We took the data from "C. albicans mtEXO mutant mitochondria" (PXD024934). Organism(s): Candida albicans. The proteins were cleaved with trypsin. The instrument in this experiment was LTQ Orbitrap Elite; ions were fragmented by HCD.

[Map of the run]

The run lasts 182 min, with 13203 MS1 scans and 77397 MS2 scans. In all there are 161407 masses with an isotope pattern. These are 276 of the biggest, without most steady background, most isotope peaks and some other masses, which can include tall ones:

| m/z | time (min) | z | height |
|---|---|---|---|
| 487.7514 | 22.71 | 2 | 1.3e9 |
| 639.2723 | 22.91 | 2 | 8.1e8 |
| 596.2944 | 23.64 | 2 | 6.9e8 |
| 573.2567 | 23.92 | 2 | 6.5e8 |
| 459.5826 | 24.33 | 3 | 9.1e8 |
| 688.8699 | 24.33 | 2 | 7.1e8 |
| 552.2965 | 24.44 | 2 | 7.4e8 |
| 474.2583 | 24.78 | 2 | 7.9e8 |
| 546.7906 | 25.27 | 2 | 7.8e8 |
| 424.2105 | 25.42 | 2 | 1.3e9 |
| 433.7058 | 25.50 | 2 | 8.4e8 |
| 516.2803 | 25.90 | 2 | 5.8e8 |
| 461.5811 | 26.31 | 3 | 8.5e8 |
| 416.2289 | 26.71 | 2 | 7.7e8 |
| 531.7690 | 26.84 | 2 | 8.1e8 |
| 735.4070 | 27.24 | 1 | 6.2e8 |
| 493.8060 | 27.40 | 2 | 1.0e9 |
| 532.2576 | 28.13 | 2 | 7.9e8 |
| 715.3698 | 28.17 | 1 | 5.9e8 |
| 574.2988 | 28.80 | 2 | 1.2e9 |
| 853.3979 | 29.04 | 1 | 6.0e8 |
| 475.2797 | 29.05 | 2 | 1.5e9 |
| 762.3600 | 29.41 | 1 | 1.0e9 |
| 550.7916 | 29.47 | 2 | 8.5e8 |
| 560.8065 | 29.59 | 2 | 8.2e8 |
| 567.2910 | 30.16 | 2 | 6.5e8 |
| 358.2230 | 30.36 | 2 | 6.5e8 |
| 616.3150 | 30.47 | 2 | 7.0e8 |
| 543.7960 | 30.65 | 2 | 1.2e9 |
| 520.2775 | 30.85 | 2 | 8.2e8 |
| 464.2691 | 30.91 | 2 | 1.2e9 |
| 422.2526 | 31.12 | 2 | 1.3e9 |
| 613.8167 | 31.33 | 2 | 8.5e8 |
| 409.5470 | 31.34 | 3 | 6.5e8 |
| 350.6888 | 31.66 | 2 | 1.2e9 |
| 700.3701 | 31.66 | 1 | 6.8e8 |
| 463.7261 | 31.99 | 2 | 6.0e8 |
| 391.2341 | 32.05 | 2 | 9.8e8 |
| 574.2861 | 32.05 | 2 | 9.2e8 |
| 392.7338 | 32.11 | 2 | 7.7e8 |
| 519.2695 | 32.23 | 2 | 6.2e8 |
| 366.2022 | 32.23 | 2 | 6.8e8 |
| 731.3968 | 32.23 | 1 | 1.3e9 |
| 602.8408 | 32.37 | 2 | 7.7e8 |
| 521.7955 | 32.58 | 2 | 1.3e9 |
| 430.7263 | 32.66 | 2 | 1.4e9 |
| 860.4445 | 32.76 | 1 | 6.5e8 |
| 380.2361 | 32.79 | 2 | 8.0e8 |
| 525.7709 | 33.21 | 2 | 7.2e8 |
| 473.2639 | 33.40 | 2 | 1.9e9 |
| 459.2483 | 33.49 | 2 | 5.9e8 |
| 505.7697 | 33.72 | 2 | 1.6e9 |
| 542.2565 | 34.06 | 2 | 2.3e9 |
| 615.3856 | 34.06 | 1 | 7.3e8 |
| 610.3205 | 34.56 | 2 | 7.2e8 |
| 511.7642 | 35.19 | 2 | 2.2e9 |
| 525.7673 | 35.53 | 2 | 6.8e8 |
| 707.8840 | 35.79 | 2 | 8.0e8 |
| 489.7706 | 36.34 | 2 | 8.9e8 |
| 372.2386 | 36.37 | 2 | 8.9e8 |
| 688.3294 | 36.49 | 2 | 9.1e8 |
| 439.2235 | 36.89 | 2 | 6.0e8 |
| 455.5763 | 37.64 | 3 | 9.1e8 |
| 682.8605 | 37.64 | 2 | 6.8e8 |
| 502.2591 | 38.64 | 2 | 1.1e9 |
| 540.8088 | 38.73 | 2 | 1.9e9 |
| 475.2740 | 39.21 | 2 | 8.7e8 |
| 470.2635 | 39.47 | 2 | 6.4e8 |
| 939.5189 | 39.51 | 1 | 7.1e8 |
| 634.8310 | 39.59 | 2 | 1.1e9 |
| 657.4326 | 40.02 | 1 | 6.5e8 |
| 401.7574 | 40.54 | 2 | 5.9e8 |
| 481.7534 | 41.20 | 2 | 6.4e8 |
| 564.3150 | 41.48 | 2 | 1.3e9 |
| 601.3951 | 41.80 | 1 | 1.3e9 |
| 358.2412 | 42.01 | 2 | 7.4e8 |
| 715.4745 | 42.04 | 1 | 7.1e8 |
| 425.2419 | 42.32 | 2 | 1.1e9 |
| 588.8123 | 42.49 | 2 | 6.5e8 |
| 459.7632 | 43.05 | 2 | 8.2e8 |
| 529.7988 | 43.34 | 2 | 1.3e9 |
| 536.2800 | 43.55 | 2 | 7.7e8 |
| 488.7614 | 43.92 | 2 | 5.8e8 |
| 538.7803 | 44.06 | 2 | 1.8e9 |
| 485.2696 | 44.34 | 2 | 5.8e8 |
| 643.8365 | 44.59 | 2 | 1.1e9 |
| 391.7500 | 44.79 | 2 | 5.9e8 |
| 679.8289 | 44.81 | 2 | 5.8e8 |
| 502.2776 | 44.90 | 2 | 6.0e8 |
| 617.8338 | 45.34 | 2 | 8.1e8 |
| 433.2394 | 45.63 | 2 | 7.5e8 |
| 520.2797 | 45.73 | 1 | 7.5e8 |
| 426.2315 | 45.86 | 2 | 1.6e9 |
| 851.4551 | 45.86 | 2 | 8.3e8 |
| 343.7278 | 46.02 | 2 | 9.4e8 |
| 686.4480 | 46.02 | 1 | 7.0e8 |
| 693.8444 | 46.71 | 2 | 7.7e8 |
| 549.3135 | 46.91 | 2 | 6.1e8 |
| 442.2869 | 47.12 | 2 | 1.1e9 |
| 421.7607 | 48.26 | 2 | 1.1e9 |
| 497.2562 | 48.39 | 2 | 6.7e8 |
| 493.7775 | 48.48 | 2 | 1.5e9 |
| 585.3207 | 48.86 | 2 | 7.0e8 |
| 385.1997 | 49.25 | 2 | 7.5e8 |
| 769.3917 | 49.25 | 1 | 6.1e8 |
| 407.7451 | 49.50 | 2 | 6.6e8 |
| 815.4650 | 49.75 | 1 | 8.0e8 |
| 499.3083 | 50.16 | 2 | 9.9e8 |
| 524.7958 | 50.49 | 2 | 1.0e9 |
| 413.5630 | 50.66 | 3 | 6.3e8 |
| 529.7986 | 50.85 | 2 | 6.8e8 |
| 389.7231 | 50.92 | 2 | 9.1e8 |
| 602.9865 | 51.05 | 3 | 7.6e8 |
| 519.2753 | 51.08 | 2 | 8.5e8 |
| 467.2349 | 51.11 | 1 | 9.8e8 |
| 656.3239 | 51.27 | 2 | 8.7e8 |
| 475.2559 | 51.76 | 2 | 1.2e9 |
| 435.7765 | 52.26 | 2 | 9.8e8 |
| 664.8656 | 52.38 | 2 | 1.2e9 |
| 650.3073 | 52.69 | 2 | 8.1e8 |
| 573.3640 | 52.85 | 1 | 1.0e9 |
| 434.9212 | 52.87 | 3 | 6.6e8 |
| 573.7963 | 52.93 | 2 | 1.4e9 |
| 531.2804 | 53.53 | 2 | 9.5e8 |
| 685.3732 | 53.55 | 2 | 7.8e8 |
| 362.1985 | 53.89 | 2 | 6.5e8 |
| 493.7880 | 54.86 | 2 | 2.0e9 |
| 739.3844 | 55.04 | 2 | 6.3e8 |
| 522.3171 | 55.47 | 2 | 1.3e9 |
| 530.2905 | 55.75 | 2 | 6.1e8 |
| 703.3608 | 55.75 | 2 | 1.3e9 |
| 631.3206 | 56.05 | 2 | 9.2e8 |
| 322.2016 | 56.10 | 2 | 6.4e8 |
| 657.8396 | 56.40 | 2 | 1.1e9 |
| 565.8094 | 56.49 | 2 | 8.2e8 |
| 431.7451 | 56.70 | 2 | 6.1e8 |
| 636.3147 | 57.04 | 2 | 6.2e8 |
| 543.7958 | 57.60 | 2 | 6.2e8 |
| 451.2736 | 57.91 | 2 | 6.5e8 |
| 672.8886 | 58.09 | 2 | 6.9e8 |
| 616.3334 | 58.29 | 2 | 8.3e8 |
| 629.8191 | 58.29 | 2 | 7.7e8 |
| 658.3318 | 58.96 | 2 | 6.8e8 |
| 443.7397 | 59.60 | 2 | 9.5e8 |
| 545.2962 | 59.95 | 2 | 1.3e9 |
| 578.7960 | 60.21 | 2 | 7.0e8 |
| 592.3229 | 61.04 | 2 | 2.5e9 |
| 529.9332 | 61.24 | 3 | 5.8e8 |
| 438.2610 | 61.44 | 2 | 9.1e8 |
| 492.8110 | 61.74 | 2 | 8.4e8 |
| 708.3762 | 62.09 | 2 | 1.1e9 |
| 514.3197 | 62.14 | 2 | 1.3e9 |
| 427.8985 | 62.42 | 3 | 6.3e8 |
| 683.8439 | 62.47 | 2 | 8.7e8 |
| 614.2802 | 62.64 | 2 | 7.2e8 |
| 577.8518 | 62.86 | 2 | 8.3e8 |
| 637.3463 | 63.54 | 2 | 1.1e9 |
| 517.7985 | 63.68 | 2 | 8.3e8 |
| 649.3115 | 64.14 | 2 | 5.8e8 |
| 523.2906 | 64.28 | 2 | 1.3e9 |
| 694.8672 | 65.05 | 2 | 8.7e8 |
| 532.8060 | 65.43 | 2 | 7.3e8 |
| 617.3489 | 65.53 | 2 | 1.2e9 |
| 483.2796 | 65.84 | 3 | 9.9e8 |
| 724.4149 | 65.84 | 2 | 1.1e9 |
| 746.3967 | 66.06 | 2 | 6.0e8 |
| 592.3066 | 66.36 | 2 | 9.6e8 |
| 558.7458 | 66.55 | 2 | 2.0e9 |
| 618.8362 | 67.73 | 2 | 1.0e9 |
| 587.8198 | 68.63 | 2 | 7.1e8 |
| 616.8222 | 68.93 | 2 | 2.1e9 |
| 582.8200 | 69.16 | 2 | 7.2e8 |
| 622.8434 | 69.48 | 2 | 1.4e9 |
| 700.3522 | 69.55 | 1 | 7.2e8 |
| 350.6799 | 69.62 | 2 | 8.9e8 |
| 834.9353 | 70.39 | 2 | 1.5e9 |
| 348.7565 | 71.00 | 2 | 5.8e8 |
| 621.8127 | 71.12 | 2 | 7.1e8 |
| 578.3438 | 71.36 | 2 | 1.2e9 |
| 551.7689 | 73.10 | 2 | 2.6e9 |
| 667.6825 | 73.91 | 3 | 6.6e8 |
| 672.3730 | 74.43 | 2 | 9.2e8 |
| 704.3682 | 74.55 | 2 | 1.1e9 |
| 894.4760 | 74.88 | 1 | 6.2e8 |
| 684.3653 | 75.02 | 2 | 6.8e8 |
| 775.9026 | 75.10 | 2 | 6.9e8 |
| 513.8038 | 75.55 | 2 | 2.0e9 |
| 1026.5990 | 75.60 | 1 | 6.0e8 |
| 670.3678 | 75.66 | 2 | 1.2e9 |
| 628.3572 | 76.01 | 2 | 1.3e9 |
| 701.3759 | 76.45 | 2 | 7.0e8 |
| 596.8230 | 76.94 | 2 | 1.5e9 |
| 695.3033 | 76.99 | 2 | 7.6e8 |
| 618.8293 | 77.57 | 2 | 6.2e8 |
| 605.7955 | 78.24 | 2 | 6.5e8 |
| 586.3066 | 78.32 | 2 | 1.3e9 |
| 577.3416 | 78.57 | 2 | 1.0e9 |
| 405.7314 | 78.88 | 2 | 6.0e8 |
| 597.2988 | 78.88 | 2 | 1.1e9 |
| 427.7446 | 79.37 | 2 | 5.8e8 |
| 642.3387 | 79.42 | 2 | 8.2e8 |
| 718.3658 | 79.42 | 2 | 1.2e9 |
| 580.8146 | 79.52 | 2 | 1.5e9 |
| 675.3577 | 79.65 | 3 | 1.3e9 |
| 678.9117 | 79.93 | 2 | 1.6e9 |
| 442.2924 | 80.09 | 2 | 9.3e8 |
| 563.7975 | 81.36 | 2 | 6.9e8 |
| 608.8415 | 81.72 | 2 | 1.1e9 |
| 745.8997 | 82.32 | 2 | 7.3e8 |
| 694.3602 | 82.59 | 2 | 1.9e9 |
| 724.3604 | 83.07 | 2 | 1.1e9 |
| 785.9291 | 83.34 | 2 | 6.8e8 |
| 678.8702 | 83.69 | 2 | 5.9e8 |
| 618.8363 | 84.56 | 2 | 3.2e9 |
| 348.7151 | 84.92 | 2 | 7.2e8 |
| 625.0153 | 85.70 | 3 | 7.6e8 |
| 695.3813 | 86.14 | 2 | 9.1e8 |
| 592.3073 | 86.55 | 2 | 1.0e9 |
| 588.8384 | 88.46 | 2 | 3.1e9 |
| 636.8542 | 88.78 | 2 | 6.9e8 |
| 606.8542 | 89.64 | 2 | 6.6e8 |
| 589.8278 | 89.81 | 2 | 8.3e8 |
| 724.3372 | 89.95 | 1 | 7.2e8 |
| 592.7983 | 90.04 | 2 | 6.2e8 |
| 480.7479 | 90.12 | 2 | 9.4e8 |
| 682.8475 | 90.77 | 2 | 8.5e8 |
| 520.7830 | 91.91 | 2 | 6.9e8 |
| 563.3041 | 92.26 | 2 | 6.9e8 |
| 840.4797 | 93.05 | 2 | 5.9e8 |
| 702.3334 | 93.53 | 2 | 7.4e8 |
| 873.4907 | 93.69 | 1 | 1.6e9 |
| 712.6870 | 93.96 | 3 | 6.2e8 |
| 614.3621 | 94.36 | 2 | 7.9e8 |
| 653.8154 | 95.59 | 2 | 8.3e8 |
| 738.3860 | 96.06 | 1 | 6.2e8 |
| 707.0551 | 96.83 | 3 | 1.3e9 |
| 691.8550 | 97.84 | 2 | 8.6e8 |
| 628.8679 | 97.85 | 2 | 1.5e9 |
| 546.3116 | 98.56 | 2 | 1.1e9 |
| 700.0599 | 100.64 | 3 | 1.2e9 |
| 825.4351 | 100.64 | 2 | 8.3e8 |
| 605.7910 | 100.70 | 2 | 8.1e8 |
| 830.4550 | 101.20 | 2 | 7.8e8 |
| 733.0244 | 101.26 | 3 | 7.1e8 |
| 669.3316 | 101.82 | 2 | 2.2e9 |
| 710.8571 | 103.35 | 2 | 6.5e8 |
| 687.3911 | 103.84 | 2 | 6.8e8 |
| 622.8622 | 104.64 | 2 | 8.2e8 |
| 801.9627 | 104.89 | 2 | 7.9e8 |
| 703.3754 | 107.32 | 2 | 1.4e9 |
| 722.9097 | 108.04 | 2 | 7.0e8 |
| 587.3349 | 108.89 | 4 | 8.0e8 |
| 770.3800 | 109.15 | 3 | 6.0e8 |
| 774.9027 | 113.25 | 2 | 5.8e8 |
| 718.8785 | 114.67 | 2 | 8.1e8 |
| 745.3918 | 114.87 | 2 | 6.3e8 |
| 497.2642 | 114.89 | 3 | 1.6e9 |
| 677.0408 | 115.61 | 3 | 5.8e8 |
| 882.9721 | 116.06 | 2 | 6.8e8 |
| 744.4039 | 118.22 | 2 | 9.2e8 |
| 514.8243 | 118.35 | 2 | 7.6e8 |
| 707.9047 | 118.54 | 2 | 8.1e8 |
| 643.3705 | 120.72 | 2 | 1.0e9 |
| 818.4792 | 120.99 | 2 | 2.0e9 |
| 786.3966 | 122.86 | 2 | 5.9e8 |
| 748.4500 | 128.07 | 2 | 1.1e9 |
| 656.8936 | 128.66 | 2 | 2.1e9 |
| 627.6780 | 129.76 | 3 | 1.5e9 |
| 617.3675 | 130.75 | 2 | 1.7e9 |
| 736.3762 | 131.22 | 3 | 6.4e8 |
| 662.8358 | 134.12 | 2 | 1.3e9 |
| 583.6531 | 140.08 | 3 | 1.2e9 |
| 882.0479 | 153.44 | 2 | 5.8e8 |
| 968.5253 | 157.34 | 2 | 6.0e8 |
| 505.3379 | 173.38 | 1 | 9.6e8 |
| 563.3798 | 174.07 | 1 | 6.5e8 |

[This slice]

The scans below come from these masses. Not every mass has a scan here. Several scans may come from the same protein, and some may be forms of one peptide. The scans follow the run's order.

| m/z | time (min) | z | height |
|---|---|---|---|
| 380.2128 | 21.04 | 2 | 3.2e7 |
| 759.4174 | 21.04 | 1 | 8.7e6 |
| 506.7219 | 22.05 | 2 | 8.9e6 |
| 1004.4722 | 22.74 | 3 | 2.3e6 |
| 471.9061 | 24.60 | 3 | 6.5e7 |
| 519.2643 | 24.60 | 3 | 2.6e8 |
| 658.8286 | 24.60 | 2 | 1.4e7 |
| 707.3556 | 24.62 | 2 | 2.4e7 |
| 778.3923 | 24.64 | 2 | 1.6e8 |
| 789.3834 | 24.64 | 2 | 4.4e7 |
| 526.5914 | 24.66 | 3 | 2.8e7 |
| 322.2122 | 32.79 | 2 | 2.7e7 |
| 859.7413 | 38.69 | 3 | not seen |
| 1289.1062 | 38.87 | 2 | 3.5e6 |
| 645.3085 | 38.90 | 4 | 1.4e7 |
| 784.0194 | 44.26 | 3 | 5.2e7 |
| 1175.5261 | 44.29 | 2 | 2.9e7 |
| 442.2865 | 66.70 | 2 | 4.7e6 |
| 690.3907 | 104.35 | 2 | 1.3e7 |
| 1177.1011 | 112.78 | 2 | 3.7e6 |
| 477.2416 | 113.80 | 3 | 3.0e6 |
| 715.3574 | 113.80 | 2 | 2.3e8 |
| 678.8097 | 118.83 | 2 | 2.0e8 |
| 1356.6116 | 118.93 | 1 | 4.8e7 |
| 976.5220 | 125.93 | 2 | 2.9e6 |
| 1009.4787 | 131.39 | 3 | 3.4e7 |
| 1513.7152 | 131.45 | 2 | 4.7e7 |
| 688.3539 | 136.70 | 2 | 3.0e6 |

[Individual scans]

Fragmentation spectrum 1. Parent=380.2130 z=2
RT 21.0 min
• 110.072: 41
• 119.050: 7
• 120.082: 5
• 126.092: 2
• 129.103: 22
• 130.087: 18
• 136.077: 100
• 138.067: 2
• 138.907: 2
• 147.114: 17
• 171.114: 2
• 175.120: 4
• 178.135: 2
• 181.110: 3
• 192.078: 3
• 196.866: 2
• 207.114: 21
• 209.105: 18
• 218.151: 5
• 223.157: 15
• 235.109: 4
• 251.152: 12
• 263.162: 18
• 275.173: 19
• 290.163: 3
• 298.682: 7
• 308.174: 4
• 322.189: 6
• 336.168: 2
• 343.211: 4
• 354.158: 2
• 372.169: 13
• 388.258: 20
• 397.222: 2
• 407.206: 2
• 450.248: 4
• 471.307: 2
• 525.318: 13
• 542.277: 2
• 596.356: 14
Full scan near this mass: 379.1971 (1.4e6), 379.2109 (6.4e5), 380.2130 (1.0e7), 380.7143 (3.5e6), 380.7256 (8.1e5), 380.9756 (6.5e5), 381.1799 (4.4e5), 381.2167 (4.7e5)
Candidate peptides:
  YAHIGAK (near certain)
Protein: Protein SUR7 (SUR7, Q5A4M8)
Marked peaks: Imm-Y (136.077), Imm-H (110.072), y1-H2O (129.103), a2 (207.114), y4 (388.258), y3 (275.173), y1-NH3 (130.087), int(AH) (209.105), y5++ (263.162), y1 (147.114), int(HI-CO) (223.157), y6 (596.356), b3 (372.169), y5 (525.318), int(HI) (251.152), y6++ (298.682), int(AHI) (322.189), y2 (218.151), int(HIG) (308.174), b2 (235.109), int(AH-CO) (181.110), b3-H2O (354.158), b5 (542.277), int(IG) (171.114)

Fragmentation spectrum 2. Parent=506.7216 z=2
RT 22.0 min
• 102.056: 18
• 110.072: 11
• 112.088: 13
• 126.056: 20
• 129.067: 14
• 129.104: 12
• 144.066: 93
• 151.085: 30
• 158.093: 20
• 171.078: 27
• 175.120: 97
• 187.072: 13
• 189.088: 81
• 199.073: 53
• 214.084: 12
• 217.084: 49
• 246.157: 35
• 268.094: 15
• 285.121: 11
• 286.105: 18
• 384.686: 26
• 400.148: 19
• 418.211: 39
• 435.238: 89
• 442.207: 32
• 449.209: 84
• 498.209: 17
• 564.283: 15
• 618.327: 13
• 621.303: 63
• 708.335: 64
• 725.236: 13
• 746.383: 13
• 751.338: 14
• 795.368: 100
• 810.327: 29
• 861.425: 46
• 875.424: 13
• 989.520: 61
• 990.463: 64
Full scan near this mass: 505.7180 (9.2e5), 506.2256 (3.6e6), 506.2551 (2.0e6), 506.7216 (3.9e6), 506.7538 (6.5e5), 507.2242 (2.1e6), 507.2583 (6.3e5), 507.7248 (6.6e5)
Candidate peptides:
  DEENTGGIR, carrying a sodium ion in place of a proton (+21.982 Da) at an undetermined site (toss-up)
Protein: Protein SUR7 (SUR7, Q5A4M8), if the peptide is right
Marked peaks: y1 (175.120), y1-NH3 (158.093), Imm-E (102.056), p-NH3++ (498.209), b7 (725.236), y8 (875.424), Imm-R-NH3 (112.088), y7 (746.383)

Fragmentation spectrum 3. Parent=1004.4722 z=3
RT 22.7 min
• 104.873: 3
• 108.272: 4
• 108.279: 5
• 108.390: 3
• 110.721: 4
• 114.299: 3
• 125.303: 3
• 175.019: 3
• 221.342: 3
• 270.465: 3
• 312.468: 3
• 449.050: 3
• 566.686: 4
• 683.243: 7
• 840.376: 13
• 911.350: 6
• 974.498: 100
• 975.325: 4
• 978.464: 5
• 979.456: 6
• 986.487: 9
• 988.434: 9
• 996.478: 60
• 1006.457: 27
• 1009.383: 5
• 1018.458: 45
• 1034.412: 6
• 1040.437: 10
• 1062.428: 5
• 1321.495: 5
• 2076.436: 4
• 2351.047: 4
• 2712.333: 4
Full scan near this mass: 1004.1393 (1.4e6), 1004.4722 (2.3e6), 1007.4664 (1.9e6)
Candidate peptides: none found

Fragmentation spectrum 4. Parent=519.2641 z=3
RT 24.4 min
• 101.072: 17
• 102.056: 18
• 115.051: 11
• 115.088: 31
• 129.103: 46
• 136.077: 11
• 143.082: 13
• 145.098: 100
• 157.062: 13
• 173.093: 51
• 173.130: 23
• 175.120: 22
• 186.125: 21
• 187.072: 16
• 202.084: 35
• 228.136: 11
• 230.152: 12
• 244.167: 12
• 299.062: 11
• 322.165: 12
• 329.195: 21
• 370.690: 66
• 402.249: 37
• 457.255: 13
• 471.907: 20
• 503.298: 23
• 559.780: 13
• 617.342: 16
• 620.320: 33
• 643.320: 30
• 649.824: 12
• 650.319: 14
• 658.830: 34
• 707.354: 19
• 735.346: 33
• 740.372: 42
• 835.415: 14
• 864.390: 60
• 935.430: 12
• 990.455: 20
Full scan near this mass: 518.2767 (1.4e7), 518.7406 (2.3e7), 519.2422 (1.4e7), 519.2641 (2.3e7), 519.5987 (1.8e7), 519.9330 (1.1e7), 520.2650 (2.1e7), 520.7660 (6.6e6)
Candidate peptides:
  AAPPTKDEENTGGIR (near certain)
Protein: Protein SUR7 (SUR7, Q5A4M8)
Marked peaks: y4 (402.249), y12++ (658.830), a2 (115.088), y5 (503.298), y1 (175.120), y13+++ (471.907), y9 (990.455), y13++ (707.354), Imm-E (102.056), y6 (617.342), y12-NH3++ (650.319), b2 (143.082), y10++ (559.780), y12-H2O++ (649.824), int(GGI) (228.136)

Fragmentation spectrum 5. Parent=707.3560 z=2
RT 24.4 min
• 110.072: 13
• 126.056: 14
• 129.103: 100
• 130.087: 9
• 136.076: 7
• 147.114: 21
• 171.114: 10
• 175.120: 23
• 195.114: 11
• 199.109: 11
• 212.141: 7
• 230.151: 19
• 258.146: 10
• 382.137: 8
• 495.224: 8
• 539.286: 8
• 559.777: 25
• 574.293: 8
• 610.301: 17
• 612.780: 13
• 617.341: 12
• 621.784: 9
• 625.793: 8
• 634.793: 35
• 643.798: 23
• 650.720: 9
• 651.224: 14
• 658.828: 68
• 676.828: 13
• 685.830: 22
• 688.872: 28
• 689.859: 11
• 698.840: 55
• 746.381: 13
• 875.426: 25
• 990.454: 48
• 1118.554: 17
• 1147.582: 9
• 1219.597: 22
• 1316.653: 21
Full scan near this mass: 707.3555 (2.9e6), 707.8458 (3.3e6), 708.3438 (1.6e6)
Compared with scan 4, this peptide measures about 142.07 Da lighter. The two peak together, so the shorter may have broken off the longer in the ion source. Shared peaks include scan 4's y1, y6, y9, y10++ and y12++.
Candidate peptides:
  PPTKDEENTGGIR (near certain)
Protein: Protein SUR7 (SUR7, Q5A4M8)
Marked peaks: y12++ (658.828), p-NH3++ (698.840), y9 (990.454), y8 (875.426), y10++ (559.777), y1 (175.120), y11 (1219.597), y12 (1316.653), int(TK) (230.151), y10 (1118.554), y11++ (610.301), y7 (746.381), y6 (617.341), int(PT) (199.109), b2 (195.114), int(GI) (171.114), b5 (539.286), int(TK-H2O) (212.141)

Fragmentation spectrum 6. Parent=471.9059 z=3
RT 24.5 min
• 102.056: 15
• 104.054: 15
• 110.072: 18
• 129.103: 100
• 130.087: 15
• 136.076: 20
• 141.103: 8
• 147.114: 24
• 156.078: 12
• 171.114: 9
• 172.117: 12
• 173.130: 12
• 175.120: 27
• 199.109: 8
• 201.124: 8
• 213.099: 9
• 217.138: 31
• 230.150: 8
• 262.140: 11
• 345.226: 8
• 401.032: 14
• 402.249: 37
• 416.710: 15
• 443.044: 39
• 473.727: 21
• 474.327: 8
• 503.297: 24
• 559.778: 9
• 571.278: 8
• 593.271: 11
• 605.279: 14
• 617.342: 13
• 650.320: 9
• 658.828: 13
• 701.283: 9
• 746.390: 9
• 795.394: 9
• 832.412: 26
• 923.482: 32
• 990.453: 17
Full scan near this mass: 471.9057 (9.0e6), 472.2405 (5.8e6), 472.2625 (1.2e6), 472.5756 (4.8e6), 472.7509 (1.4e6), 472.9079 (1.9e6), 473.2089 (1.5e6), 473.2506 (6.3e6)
Same neutral mass as scan 5, at another charge and at about the same time. Recurring here: scan 5's y1, y6, y7, y9, y10++ and y12++.
Candidate peptides:
  PPTKDEENTGGIR (near certain)
Protein: Protein SUR7 (SUR7, Q5A4M8)
Marked peaks: y4 (402.249), y1 (175.120), y5 (503.297), y9 (990.453), Imm-E (102.056), y12++ (658.828), y6 (617.342), y10++ (559.778), y7 (746.390), b6-H2O (650.320), y3 (345.226), int(PTKDE) (571.278)

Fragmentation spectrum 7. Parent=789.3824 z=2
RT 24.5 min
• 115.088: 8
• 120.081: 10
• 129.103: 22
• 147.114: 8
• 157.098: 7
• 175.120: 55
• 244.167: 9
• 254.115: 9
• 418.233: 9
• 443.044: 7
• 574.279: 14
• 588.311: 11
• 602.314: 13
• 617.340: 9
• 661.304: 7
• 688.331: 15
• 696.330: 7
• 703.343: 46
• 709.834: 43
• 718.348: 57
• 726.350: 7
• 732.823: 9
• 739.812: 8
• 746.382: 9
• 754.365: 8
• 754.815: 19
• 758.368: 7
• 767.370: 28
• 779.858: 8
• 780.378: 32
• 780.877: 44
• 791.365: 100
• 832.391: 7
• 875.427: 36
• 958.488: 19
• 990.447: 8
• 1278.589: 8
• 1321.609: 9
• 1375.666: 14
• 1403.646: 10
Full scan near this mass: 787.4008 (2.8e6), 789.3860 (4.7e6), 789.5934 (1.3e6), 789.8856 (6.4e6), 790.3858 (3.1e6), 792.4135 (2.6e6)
Candidate peptides: no confident match

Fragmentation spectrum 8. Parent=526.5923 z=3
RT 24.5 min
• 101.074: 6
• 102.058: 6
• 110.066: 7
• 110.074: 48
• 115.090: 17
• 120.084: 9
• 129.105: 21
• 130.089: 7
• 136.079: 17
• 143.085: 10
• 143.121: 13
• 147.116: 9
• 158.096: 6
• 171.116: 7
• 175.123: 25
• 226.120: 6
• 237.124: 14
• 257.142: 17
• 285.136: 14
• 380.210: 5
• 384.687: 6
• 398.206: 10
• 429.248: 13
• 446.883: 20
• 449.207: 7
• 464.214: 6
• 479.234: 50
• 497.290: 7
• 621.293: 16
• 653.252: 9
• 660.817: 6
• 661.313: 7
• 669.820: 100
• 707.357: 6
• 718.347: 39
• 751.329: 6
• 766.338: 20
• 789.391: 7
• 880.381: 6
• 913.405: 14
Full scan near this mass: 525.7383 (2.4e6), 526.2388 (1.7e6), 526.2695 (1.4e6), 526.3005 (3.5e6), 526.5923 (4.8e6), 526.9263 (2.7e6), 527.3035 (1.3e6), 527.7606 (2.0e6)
Candidate peptides:
  AAPPTKDEENTGGIR with a sodium ion in place of a proton (+21.982 Da); the site is not settled (toss-up)
Protein: Protein SUR7 (SUR7, Q5A4M8), if the peptide is right
Marked peaks: y12++ (669.820), y13+++ (479.234), y13++ (718.347), y1 (175.123), y12+++ (446.883), y11++ (621.293), b2 (143.085), y8++ (449.207), y12-NH3++ (661.313), y7++ (384.687), y12-H2O++ (660.817), y8-NH3 (880.381), y1-NH3 (158.096)

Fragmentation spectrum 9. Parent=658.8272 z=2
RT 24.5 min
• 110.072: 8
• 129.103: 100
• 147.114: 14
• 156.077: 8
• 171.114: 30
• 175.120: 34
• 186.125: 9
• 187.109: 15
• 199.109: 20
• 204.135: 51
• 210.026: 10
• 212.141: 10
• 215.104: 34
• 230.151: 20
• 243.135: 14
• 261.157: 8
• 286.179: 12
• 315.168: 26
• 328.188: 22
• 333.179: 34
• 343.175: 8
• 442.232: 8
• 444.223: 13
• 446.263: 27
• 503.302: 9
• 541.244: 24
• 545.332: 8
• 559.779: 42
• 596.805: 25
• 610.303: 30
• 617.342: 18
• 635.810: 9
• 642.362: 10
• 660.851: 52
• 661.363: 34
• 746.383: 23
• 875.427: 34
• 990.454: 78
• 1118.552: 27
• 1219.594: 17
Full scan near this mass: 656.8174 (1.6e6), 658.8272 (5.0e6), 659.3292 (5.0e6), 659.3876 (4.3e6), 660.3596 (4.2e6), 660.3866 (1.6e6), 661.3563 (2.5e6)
Relative to scan 6, this peptide measures about 97.06 Da lighter. The two peak together, so the shorter may have broken off the longer in the ion source. Recurring here: scan 6's y1, y5, y6, y7, y9 and y10++. Shifted by that mass, divided by the ion's charge: scan 6's y12++ to 610.303 (y11++ here).
Candidate peptides:
  PTKDEENTGGIR (near certain)
Protein: Protein SUR7 (SUR7, Q5A4M8)
Marked peaks: y9 (990.454), y10++ (559.779), y1 (175.120), y8 (875.427), a2 (171.114), y11++ (610.303), y10 (1118.552), y7 (746.383), b2 (199.109), y6 (617.342), y11 (1219.594), y5 (503.302), b4 (442.232)

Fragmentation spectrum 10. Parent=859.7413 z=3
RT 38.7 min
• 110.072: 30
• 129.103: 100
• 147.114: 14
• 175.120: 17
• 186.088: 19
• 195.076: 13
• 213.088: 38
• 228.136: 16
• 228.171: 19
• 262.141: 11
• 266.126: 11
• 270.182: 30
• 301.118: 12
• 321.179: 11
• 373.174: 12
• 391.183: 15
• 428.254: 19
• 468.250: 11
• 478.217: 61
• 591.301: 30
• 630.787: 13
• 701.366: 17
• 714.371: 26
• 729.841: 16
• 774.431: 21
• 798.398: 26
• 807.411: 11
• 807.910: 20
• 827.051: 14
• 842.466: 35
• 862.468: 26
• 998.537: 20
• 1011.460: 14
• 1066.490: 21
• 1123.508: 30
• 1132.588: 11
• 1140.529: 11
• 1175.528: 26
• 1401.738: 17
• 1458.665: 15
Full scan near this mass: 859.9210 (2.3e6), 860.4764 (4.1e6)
Candidate peptides:
  VKAEQGQYSQPTHGPAGDESSFTR (very likely)
Protein: Protein SUR7 (SUR7, Q5A4M8)
Marked peaks: y11 (1123.508), Imm-H (110.072), y22++ (1175.528), y10 (1066.490), b4 (428.254), b2 (228.171), y1 (175.120), y14++ (729.841), y14 (1458.665), y19++ (1011.460), y12++ (630.787)

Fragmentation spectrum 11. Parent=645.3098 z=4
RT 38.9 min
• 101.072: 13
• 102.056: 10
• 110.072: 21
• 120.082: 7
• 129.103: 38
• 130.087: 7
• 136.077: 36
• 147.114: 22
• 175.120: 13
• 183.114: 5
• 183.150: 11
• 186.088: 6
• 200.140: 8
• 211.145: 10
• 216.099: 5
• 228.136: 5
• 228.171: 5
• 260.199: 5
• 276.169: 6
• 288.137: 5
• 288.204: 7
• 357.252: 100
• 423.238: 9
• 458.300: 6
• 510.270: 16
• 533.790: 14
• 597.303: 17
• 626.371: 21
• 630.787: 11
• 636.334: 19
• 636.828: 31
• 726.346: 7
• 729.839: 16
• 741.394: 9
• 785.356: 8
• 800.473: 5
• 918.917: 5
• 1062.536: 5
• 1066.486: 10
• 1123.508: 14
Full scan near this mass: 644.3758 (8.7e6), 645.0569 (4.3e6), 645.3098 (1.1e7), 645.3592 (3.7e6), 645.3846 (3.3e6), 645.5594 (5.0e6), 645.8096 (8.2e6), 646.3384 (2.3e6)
Candidate peptides:
  VKAEQGQYSQPTHGPAGDESSFTR at M+1 (near certain)
Protein: Protein SUR7 (SUR7, Q5A4M8)
Marked peaks: Imm-Y (136.077), Imm-H (110.072), y5 (597.303), y14++ (729.839), y4 (510.270), y11 (1123.508), Imm-Q (101.072), y1 (175.120), y12++ (630.787), Imm-E (102.056), b2-NH3 (211.145), y10 (1066.486), b7 (741.394), y3 (423.238), y15-NH3++ (785.356), y6 (726.346), Imm-F (120.082), y2 (276.169), b2 (228.171), y17++ (918.917)

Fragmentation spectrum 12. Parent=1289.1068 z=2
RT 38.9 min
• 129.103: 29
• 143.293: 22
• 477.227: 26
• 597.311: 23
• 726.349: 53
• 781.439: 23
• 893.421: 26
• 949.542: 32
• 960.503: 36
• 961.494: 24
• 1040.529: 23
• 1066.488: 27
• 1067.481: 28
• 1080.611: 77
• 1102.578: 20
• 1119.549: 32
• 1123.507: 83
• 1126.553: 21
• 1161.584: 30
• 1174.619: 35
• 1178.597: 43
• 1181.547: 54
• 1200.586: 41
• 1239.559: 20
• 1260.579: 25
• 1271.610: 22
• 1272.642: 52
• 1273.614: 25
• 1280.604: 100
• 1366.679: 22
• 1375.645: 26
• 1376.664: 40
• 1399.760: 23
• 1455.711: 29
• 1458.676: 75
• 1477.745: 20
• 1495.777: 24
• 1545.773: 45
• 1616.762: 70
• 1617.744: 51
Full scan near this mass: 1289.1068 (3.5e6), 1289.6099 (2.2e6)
The same neutral mass as scan 10, at another charge and at about the same time. The peaks in common include that scan's y10, y11 and y14.
Candidate peptides:
  VKAEQGQYSQPTHGPAGDESSFTR (very likely)
Protein: Protein SUR7 (SUR7, Q5A4M8)
Marked peaks: p-NH3++ (1280.604), y11 (1123.507), y14 (1458.676), y6 (726.349), b10 (1119.549), y10 (1066.488), y12 (1260.579), y5 (597.311), y23++ (1239.559)

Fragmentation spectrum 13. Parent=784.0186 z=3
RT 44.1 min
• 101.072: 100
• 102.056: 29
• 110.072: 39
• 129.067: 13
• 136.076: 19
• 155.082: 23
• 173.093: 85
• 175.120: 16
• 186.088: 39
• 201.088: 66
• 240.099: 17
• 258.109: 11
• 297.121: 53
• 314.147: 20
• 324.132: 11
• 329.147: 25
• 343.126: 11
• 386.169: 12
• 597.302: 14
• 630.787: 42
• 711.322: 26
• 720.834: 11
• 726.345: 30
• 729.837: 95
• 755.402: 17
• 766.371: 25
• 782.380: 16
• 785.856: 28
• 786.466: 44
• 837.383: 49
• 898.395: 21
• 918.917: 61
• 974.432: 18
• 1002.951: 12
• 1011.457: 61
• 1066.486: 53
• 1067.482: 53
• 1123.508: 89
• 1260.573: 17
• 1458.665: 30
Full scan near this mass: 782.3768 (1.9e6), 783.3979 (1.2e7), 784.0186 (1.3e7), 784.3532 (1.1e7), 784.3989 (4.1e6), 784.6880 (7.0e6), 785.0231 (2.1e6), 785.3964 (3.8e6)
Relative to scan 12, this peptide measures about 227.17 Da lighter. The peaks in common include that scan's y5, y6, y10, y11, y12 and y14.
Candidate peptides:
  AEQGQYSQPTHGPAGDESSFTR (near certain)
Protein: Protein SUR7 (SUR7, Q5A4M8)
Marked peaks: Imm-Q (101.072), y14++ (729.837), y11 (1123.508), a2 (173.093), b2 (201.088), y19++ (1011.457), y17++ (918.917), y10 iso1 (1067.482), y10 (1066.486), y16++ (837.383), y12++ (630.787), int(QG) (186.088), Imm-H (110.072), y6 (726.345), y14 (1458.665), Imm-E (102.056), b3 (329.147), int(GP) (155.082), y8 (898.395), int(QGQ) (314.147), Imm-Y (136.076), y18-NH3++ (974.432), y12 (1260.573), int(EQ-H2O) (240.099), y1 (175.120), y5 (597.302), int(AG) (129.067), y19-NH3++ (1002.951), b4 (386.169), int(EQ) (258.109), y14-H2O++ (720.834)

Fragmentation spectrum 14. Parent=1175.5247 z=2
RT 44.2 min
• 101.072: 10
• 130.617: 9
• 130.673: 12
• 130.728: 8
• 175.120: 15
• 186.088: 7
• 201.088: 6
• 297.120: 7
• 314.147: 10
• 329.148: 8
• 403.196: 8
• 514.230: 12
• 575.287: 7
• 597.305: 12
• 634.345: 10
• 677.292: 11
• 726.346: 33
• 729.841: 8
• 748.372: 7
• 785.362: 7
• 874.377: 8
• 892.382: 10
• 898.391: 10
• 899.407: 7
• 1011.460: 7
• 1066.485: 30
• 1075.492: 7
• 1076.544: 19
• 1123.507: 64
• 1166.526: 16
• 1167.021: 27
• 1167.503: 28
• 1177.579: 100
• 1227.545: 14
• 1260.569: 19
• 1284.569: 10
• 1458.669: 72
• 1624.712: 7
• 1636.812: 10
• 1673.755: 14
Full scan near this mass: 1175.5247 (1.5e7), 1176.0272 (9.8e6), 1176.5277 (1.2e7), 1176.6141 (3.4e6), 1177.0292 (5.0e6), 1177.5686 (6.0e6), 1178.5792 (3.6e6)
The same neutral mass as scan 13, in a different charge state and at about the same time. Recurring here: that scan's y6, y8, y10, y11, y12, y14, y14++ and y19++.
Candidate peptides:
  AEQGQYSQPTHGPAGDESSFTR (near certain)
Protein: Protein SUR7 (SUR7, Q5A4M8)
Marked peaks: y14 (1458.669), y11 (1123.507), y6 (726.346), y10 (1066.485), p-NH3++ (1167.021), y12 (1260.569), p-H2O++ (1166.526), y1 (175.120), b11 (1227.545), y16 (1673.755), y5 (597.305), b5 (514.230), b6 (677.292), y8 (898.391), b8 (892.382), b12 (1284.569), int(QGQ) (314.147), Imm-Q (101.072), y14++ (729.841), b8-H2O (874.377), b3 (329.148), b16 (1624.712), y19++ (1011.460), int(QG) (186.088), y15-NH3++ (785.362), y20++ (1075.492), b2 (201.088)

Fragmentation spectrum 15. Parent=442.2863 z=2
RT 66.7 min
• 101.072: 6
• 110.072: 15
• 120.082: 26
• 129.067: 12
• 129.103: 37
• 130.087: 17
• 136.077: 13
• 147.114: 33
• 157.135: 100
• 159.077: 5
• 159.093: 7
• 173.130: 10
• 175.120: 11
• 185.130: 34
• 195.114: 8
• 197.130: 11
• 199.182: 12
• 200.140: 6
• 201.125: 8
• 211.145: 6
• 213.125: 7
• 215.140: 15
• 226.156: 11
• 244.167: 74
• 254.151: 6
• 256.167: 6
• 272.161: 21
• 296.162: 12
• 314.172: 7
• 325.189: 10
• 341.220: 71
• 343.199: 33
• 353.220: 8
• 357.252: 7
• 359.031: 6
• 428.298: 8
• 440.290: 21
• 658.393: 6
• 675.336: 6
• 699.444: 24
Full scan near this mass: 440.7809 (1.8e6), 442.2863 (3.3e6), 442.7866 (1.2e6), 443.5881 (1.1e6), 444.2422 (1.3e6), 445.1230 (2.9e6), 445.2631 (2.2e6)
Candidate peptides:
  AISAIALPK (near certain)
Protein: Exosome non-catalytic core subunit (CAALFM_C103830CA, A0A1D8PD51)
Marked peaks: a2 (157.135), y2 (244.167), y7-H2O++ (341.220), y1-H2O (129.103), b2 (185.130), b4 (343.199), y1 (147.114), y7 (699.444), b3 (272.161), y1-NH3 (130.087), y2-H2O (226.156), int(IS-CO) (173.130), b4-H2O (325.189), int(IS) (201.125), y3 (357.252), int(AIA) (256.167), int(LP) (211.145), b3-H2O (254.151), int(SA) (159.077)

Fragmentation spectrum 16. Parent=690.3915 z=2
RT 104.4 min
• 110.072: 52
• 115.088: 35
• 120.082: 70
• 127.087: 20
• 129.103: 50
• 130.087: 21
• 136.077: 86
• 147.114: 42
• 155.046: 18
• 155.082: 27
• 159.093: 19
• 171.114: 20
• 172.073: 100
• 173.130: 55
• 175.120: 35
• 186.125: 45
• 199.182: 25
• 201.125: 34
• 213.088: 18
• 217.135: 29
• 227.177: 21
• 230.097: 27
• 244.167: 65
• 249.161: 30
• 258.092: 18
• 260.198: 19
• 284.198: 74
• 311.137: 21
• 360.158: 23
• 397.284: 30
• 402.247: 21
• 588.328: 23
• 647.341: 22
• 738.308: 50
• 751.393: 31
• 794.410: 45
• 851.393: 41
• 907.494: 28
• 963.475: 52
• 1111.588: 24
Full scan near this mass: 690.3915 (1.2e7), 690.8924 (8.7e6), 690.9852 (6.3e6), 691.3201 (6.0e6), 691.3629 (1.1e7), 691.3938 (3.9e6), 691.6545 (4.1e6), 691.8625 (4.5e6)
Candidate peptides:
  TGPFDVGVHLLPK (toss-up)
Protein: Adenosylhomocysteinase (SAH1, P83783), if the peptide is right
Marked peaks: Imm-F (120.082), y2 (244.167), Imm-H (110.072), y1-H2O (129.103), y1 (147.114), y1-NH3 (130.087)
Likely interfering peptide: DLQDHEIPC[+57.0215]PDYWGGIR/3 at m/z 690.99, with y1 (175.120), y4 (402.247), y5 (588.328), b6 (738.308), y6 (751.393), b7 (851.393)

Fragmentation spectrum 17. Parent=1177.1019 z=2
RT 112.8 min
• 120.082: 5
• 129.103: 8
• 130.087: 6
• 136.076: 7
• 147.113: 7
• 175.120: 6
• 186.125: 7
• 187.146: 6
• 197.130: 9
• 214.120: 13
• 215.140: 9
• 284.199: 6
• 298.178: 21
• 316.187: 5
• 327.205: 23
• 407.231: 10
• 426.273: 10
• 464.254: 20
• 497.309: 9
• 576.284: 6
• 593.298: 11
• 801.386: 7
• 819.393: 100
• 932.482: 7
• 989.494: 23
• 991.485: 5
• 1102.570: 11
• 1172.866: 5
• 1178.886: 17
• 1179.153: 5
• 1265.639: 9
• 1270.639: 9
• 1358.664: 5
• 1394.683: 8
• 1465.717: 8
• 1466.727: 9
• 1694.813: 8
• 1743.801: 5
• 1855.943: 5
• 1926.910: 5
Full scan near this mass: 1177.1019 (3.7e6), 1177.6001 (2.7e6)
Candidate peptides:
  LTTLTETQAEYLGIPEEGPYK (near certain)
Protein: Adenosylhomocysteinase (SAH1, P83783)
Marked peaks: y7 (819.393), y9 (989.494), b3-H2O (298.178), y4 (464.254), y10 (1102.570), y5 (593.298), y3 (407.231), y11 (1265.639), b2 (215.140), y13 iso1 (1466.727), b2-H2O (197.130), y12 (1394.683), y15 (1694.813), y13 (1465.717), y1-H2O (129.103), y7-H2O (801.386), y1 (147.113), Imm-Y (136.076), y8 (932.482), int(LGI) (284.199), a2 (187.146), y1-NH3 (130.087), b3 (316.187)

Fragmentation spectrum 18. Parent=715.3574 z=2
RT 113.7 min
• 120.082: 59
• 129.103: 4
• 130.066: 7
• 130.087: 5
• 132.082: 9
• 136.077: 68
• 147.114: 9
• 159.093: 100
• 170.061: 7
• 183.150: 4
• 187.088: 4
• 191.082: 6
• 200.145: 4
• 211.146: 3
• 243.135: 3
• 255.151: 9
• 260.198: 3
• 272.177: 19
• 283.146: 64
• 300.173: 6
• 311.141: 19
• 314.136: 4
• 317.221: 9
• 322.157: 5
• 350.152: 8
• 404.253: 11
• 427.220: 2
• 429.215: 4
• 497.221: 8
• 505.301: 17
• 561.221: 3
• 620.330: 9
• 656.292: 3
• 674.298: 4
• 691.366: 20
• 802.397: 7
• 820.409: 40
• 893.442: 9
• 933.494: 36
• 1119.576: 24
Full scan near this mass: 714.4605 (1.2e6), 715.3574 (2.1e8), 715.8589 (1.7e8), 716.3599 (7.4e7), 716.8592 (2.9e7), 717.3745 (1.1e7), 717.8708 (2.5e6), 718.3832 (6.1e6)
Candidate peptides:
  FYWLEADTSGIK (near certain)
Protein: Protein SUR7 (SUR7, Q5A4M8)
Marked peaks: Imm-W (159.093), Imm-Y (136.077), a2 (283.146), Imm-F (120.082), y8 (820.409), y9 (933.494), y10 (1119.576), y7 (691.366), b2 (311.141), int(WL-CO) (272.177), y5 (505.301), y4 (404.253), y6 (620.330), y3 (317.221), y1 (147.114), int(YW) (350.152), b3 (497.221), y8-H2O (802.397), int(WL) (300.173), int(YW-CO) (322.157), y1-NH3 (130.087), y1-H2O (129.103), int(WLE) (429.215), int(LE) (243.135), y2 (260.198)

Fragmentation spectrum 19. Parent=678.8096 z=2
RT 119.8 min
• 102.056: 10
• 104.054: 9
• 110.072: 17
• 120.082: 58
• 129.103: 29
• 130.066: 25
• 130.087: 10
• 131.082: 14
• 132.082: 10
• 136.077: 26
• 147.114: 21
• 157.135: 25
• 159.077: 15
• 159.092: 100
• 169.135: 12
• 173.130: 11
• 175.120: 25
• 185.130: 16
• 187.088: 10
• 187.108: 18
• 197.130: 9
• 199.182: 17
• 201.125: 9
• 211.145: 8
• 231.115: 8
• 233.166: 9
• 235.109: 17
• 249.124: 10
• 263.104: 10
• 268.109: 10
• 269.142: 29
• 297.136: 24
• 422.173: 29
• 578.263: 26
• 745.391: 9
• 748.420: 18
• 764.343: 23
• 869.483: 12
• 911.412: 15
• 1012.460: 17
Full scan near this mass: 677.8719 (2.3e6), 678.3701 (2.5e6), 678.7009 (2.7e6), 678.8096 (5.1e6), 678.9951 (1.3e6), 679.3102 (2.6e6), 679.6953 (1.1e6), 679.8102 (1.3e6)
Candidate peptides:
  SAWTFWGVC[+57.0215]DK (near certain)
Protein: Protein SUR7 (SUR7, Q5A4M8)
Marked peaks: Imm-W (159.092), Imm-F (120.082), y1-H2O (129.103), y3 (422.173), y5 (578.263), y6 (764.343), y1 (147.114), y8 (1012.460), y7 (911.412), b2 (159.077), a2 (131.082), int(TF) (249.124), y1-NH3 (130.087), int(TF-H2O) (231.115)

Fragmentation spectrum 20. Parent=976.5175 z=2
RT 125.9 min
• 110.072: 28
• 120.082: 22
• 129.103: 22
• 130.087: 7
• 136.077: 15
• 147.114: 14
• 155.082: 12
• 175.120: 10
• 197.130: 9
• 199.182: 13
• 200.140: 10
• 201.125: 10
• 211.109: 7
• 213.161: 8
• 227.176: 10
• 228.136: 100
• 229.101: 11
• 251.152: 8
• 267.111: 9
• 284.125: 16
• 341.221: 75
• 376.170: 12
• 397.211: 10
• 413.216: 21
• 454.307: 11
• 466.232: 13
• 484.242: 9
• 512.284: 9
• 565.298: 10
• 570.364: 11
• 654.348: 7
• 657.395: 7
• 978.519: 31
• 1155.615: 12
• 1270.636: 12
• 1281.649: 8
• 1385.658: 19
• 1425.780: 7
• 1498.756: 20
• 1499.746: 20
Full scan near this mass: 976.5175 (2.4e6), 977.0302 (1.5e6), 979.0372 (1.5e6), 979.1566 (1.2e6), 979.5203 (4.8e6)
Candidate peptides:
  LNLILDDGGDLTSLVHEK (very likely)
Protein: Adenosylhomocysteinase (SAH1, P83783)
Marked peaks: b2 (228.136), b3 (341.221), Imm-H (110.072), y1-H2O (129.103), y3 (413.216), y14 (1498.756), y13 (1385.658), y1 (147.114), int(LI-CO) (199.182), y12 (1270.636), y11 (1155.615), b4 (454.307), int(LI) (227.176), a2 (200.140), int(SL) (201.125), y4 (512.284), int(HE) (267.111), int(LV) (213.161), y1-NH3 (130.087), b2-NH3 (211.109)

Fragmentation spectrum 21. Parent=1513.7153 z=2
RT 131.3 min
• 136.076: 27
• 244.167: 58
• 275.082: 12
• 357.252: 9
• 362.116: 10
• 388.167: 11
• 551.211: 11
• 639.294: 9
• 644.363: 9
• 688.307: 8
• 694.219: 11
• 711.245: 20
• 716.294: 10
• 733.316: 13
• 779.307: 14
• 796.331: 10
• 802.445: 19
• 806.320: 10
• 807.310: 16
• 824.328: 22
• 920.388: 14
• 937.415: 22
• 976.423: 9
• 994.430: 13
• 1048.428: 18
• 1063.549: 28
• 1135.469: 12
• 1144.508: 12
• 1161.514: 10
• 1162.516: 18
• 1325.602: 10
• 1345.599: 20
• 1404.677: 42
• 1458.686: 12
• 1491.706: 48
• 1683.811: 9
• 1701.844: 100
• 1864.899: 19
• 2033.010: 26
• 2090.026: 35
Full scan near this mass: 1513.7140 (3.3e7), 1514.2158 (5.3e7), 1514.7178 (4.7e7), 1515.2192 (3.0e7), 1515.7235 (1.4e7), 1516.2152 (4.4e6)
Candidate peptides:
  ADYSNC[+57.0215]LLGPAYPISPEDNFGTTADIPK (near certain)
Protein: Protein SUR7 (SUR7, Q5A4M8)
Marked peaks: y16 (1701.844), y2 (244.167), y14 (1491.706), y13 (1404.677), y20 (2090.026), y10 (1063.549), Imm-Y (136.076), y19 (2033.010), b8 (937.415), b7 (824.328), b6 (711.245), y17 (1864.899), y8 (802.445), b11 (1162.516), b7-NH3 (807.310), b8-NH3 (920.388), b9 (994.430), int(NC[+57.0215]) (275.082), b11-H2O (1144.508), int(NC[+57.0215]L) (388.167), b6-NH3 (694.219), b5 (551.211), int(SNC[+57.0215]) (362.116), b12 (1325.602), b7-H2O (806.320), a7 (796.331), y6 (644.363), y3 (357.252), b9-H2O (976.423), y16-H2O (1683.811)

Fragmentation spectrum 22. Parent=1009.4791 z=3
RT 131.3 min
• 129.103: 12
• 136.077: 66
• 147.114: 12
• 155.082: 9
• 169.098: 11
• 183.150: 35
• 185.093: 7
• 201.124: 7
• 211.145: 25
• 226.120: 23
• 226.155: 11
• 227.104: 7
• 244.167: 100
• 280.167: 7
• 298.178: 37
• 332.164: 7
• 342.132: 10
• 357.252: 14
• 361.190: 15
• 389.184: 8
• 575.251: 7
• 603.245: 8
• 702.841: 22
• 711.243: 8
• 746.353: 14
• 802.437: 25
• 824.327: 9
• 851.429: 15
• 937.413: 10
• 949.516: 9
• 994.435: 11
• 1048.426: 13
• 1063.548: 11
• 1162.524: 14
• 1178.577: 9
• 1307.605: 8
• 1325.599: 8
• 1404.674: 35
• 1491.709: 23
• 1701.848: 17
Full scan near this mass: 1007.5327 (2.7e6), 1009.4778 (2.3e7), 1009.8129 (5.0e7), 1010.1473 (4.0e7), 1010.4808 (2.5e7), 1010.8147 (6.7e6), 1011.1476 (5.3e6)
Same neutral mass as scan 21, in a different charge state and at about the same time. The peaks in common include that scan's b12, y2, y3, y8, y10, y13, y14 and y16.
Candidate peptides:
  ADYSNC[+57.0215]LLGPAYPISPEDNFGTTADIPK (near certain)
Protein: Protein SUR7 (SUR7, Q5A4M8)
Marked peaks: y2 (244.167), Imm-Y (136.077), int(PIS) (298.178), int(PI-CO) (183.150), y13 (1404.674), int(PI) (211.145), y8 (802.437), int(GPA) (226.120), y14 (1491.709), y13++ (702.841), y16 (1701.848), y16++ (851.429), b11 (1162.524), y14++ (746.353), y3 (357.252), y1-H2O (129.103), y1 (147.114), y2-H2O (226.155), int(PA) (169.098), b9 (994.435), y10 (1063.548), b8 (937.413), int(PED) (342.132), y11 (1178.577), y9 (949.516), int(GP) (155.082), b7 (824.327), b12 (1325.599), int(PEDNF) (603.245), y12 (1307.605), b6 (711.243), int(GPAY) (389.184), int(PE) (227.104), int(PIS-H2O) (280.167), int(IS) (201.124), int(PAY) (332.164), int(SP) (185.093)

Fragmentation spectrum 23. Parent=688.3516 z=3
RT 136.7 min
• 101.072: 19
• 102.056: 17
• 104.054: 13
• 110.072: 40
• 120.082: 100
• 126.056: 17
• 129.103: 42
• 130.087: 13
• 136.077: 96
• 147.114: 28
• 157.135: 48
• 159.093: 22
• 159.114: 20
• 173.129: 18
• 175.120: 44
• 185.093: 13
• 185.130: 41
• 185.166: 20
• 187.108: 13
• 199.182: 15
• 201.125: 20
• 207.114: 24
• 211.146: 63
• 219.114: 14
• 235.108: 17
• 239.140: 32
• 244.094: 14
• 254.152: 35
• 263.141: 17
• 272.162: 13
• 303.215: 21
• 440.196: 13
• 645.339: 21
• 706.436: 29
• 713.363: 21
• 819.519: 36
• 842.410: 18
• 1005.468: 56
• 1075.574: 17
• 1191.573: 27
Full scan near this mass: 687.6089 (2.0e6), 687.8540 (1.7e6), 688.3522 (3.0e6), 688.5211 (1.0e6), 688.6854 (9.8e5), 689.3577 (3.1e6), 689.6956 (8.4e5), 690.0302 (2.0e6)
Candidate peptides: unidentified

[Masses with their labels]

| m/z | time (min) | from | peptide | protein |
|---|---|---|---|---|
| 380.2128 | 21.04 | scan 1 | YAHIGAK | SUR7 |
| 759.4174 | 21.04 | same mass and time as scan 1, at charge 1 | YAHIGAK | SUR7 |
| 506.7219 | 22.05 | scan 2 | DEENTGGIR + a sodium ion in place of a proton (+21.982 Da) (site open) (only a guess) | SUR7, if the peptide is right |
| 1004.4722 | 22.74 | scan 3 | no label | - |
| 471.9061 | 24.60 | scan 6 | PPTKDEENTGGIR | SUR7 |
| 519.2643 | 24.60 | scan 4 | AAPPTKDEENTGGIR | SUR7 |
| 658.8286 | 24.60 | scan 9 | PTKDEENTGGIR | SUR7 |
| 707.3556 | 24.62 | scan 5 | PPTKDEENTGGIR | SUR7 |
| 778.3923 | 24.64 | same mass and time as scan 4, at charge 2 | AAPPTKDEENTGGIR | SUR7 |
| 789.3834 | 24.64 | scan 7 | no label | - |
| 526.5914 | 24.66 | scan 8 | AAPPTKDEENTGGIR with a sodium ion in place of a proton (+21.982 Da) (unlocalised) (only a guess) | SUR7, if the peptide is right |
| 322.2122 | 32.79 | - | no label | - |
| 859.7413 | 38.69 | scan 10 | VKAEQGQYSQPTHGPAGDESSFTR | SUR7 |
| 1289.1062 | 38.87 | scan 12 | VKAEQGQYSQPTHGPAGDESSFTR | SUR7 |
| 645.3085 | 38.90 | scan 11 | VKAEQGQYSQPTHGPAGDESSFTR at M+1 | SUR7 |
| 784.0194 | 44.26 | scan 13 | AEQGQYSQPTHGPAGDESSFTR | SUR7 |
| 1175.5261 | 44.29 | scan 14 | AEQGQYSQPTHGPAGDESSFTR | SUR7 |
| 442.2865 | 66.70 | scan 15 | AISAIALPK | Exosome non-catalytic core subunit (A0A1D8PD51) |
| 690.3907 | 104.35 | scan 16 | TGPFDVGVHLLPK (uncertain) | SAH1, if the peptide is right |
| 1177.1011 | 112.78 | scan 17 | LTTLTETQAEYLGIPEEGPYK | SAH1 |
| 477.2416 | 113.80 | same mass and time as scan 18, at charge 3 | FYWLEADTSGIK | SUR7 |
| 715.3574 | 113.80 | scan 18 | FYWLEADTSGIK | SUR7 |
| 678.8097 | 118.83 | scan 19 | SAWTFWGVC[+57.0215]DK | SUR7 |
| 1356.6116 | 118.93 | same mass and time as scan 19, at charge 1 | SAWTFWGVC[+57.0215]DK | SUR7 |
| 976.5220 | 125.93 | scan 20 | LNLILDDGGDLTSLVHEK | SAH1 |
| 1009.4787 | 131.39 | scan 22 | ADYSNC[+57.0215]LLGPAYPISPEDNFGTTADIPK | SUR7 |
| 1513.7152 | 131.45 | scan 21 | ADYSNC[+57.0215]LLGPAYPISPEDNFGTTADIPK | SUR7 |
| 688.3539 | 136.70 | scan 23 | no label | - |

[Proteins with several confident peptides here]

- Scans 1, 4, 5, 6, 9, 10, 11, 12, 13, 14, 18, 19, 21 and 22: 9 peptides of Protein SUR7 (SUR7, Q5A4M8). These scans cover residues 37-48, 55-93, 175-181 and 216-254 of its 270 residues. Scans 2 and 8 may belong here too.
- Scans 17 and 20: 2 peptides of Adenosylhomocysteinase (SAH1, P83783). These scans cover residues 129-146 and 424-444 of its 450 residues. Scan 16 may belong here too.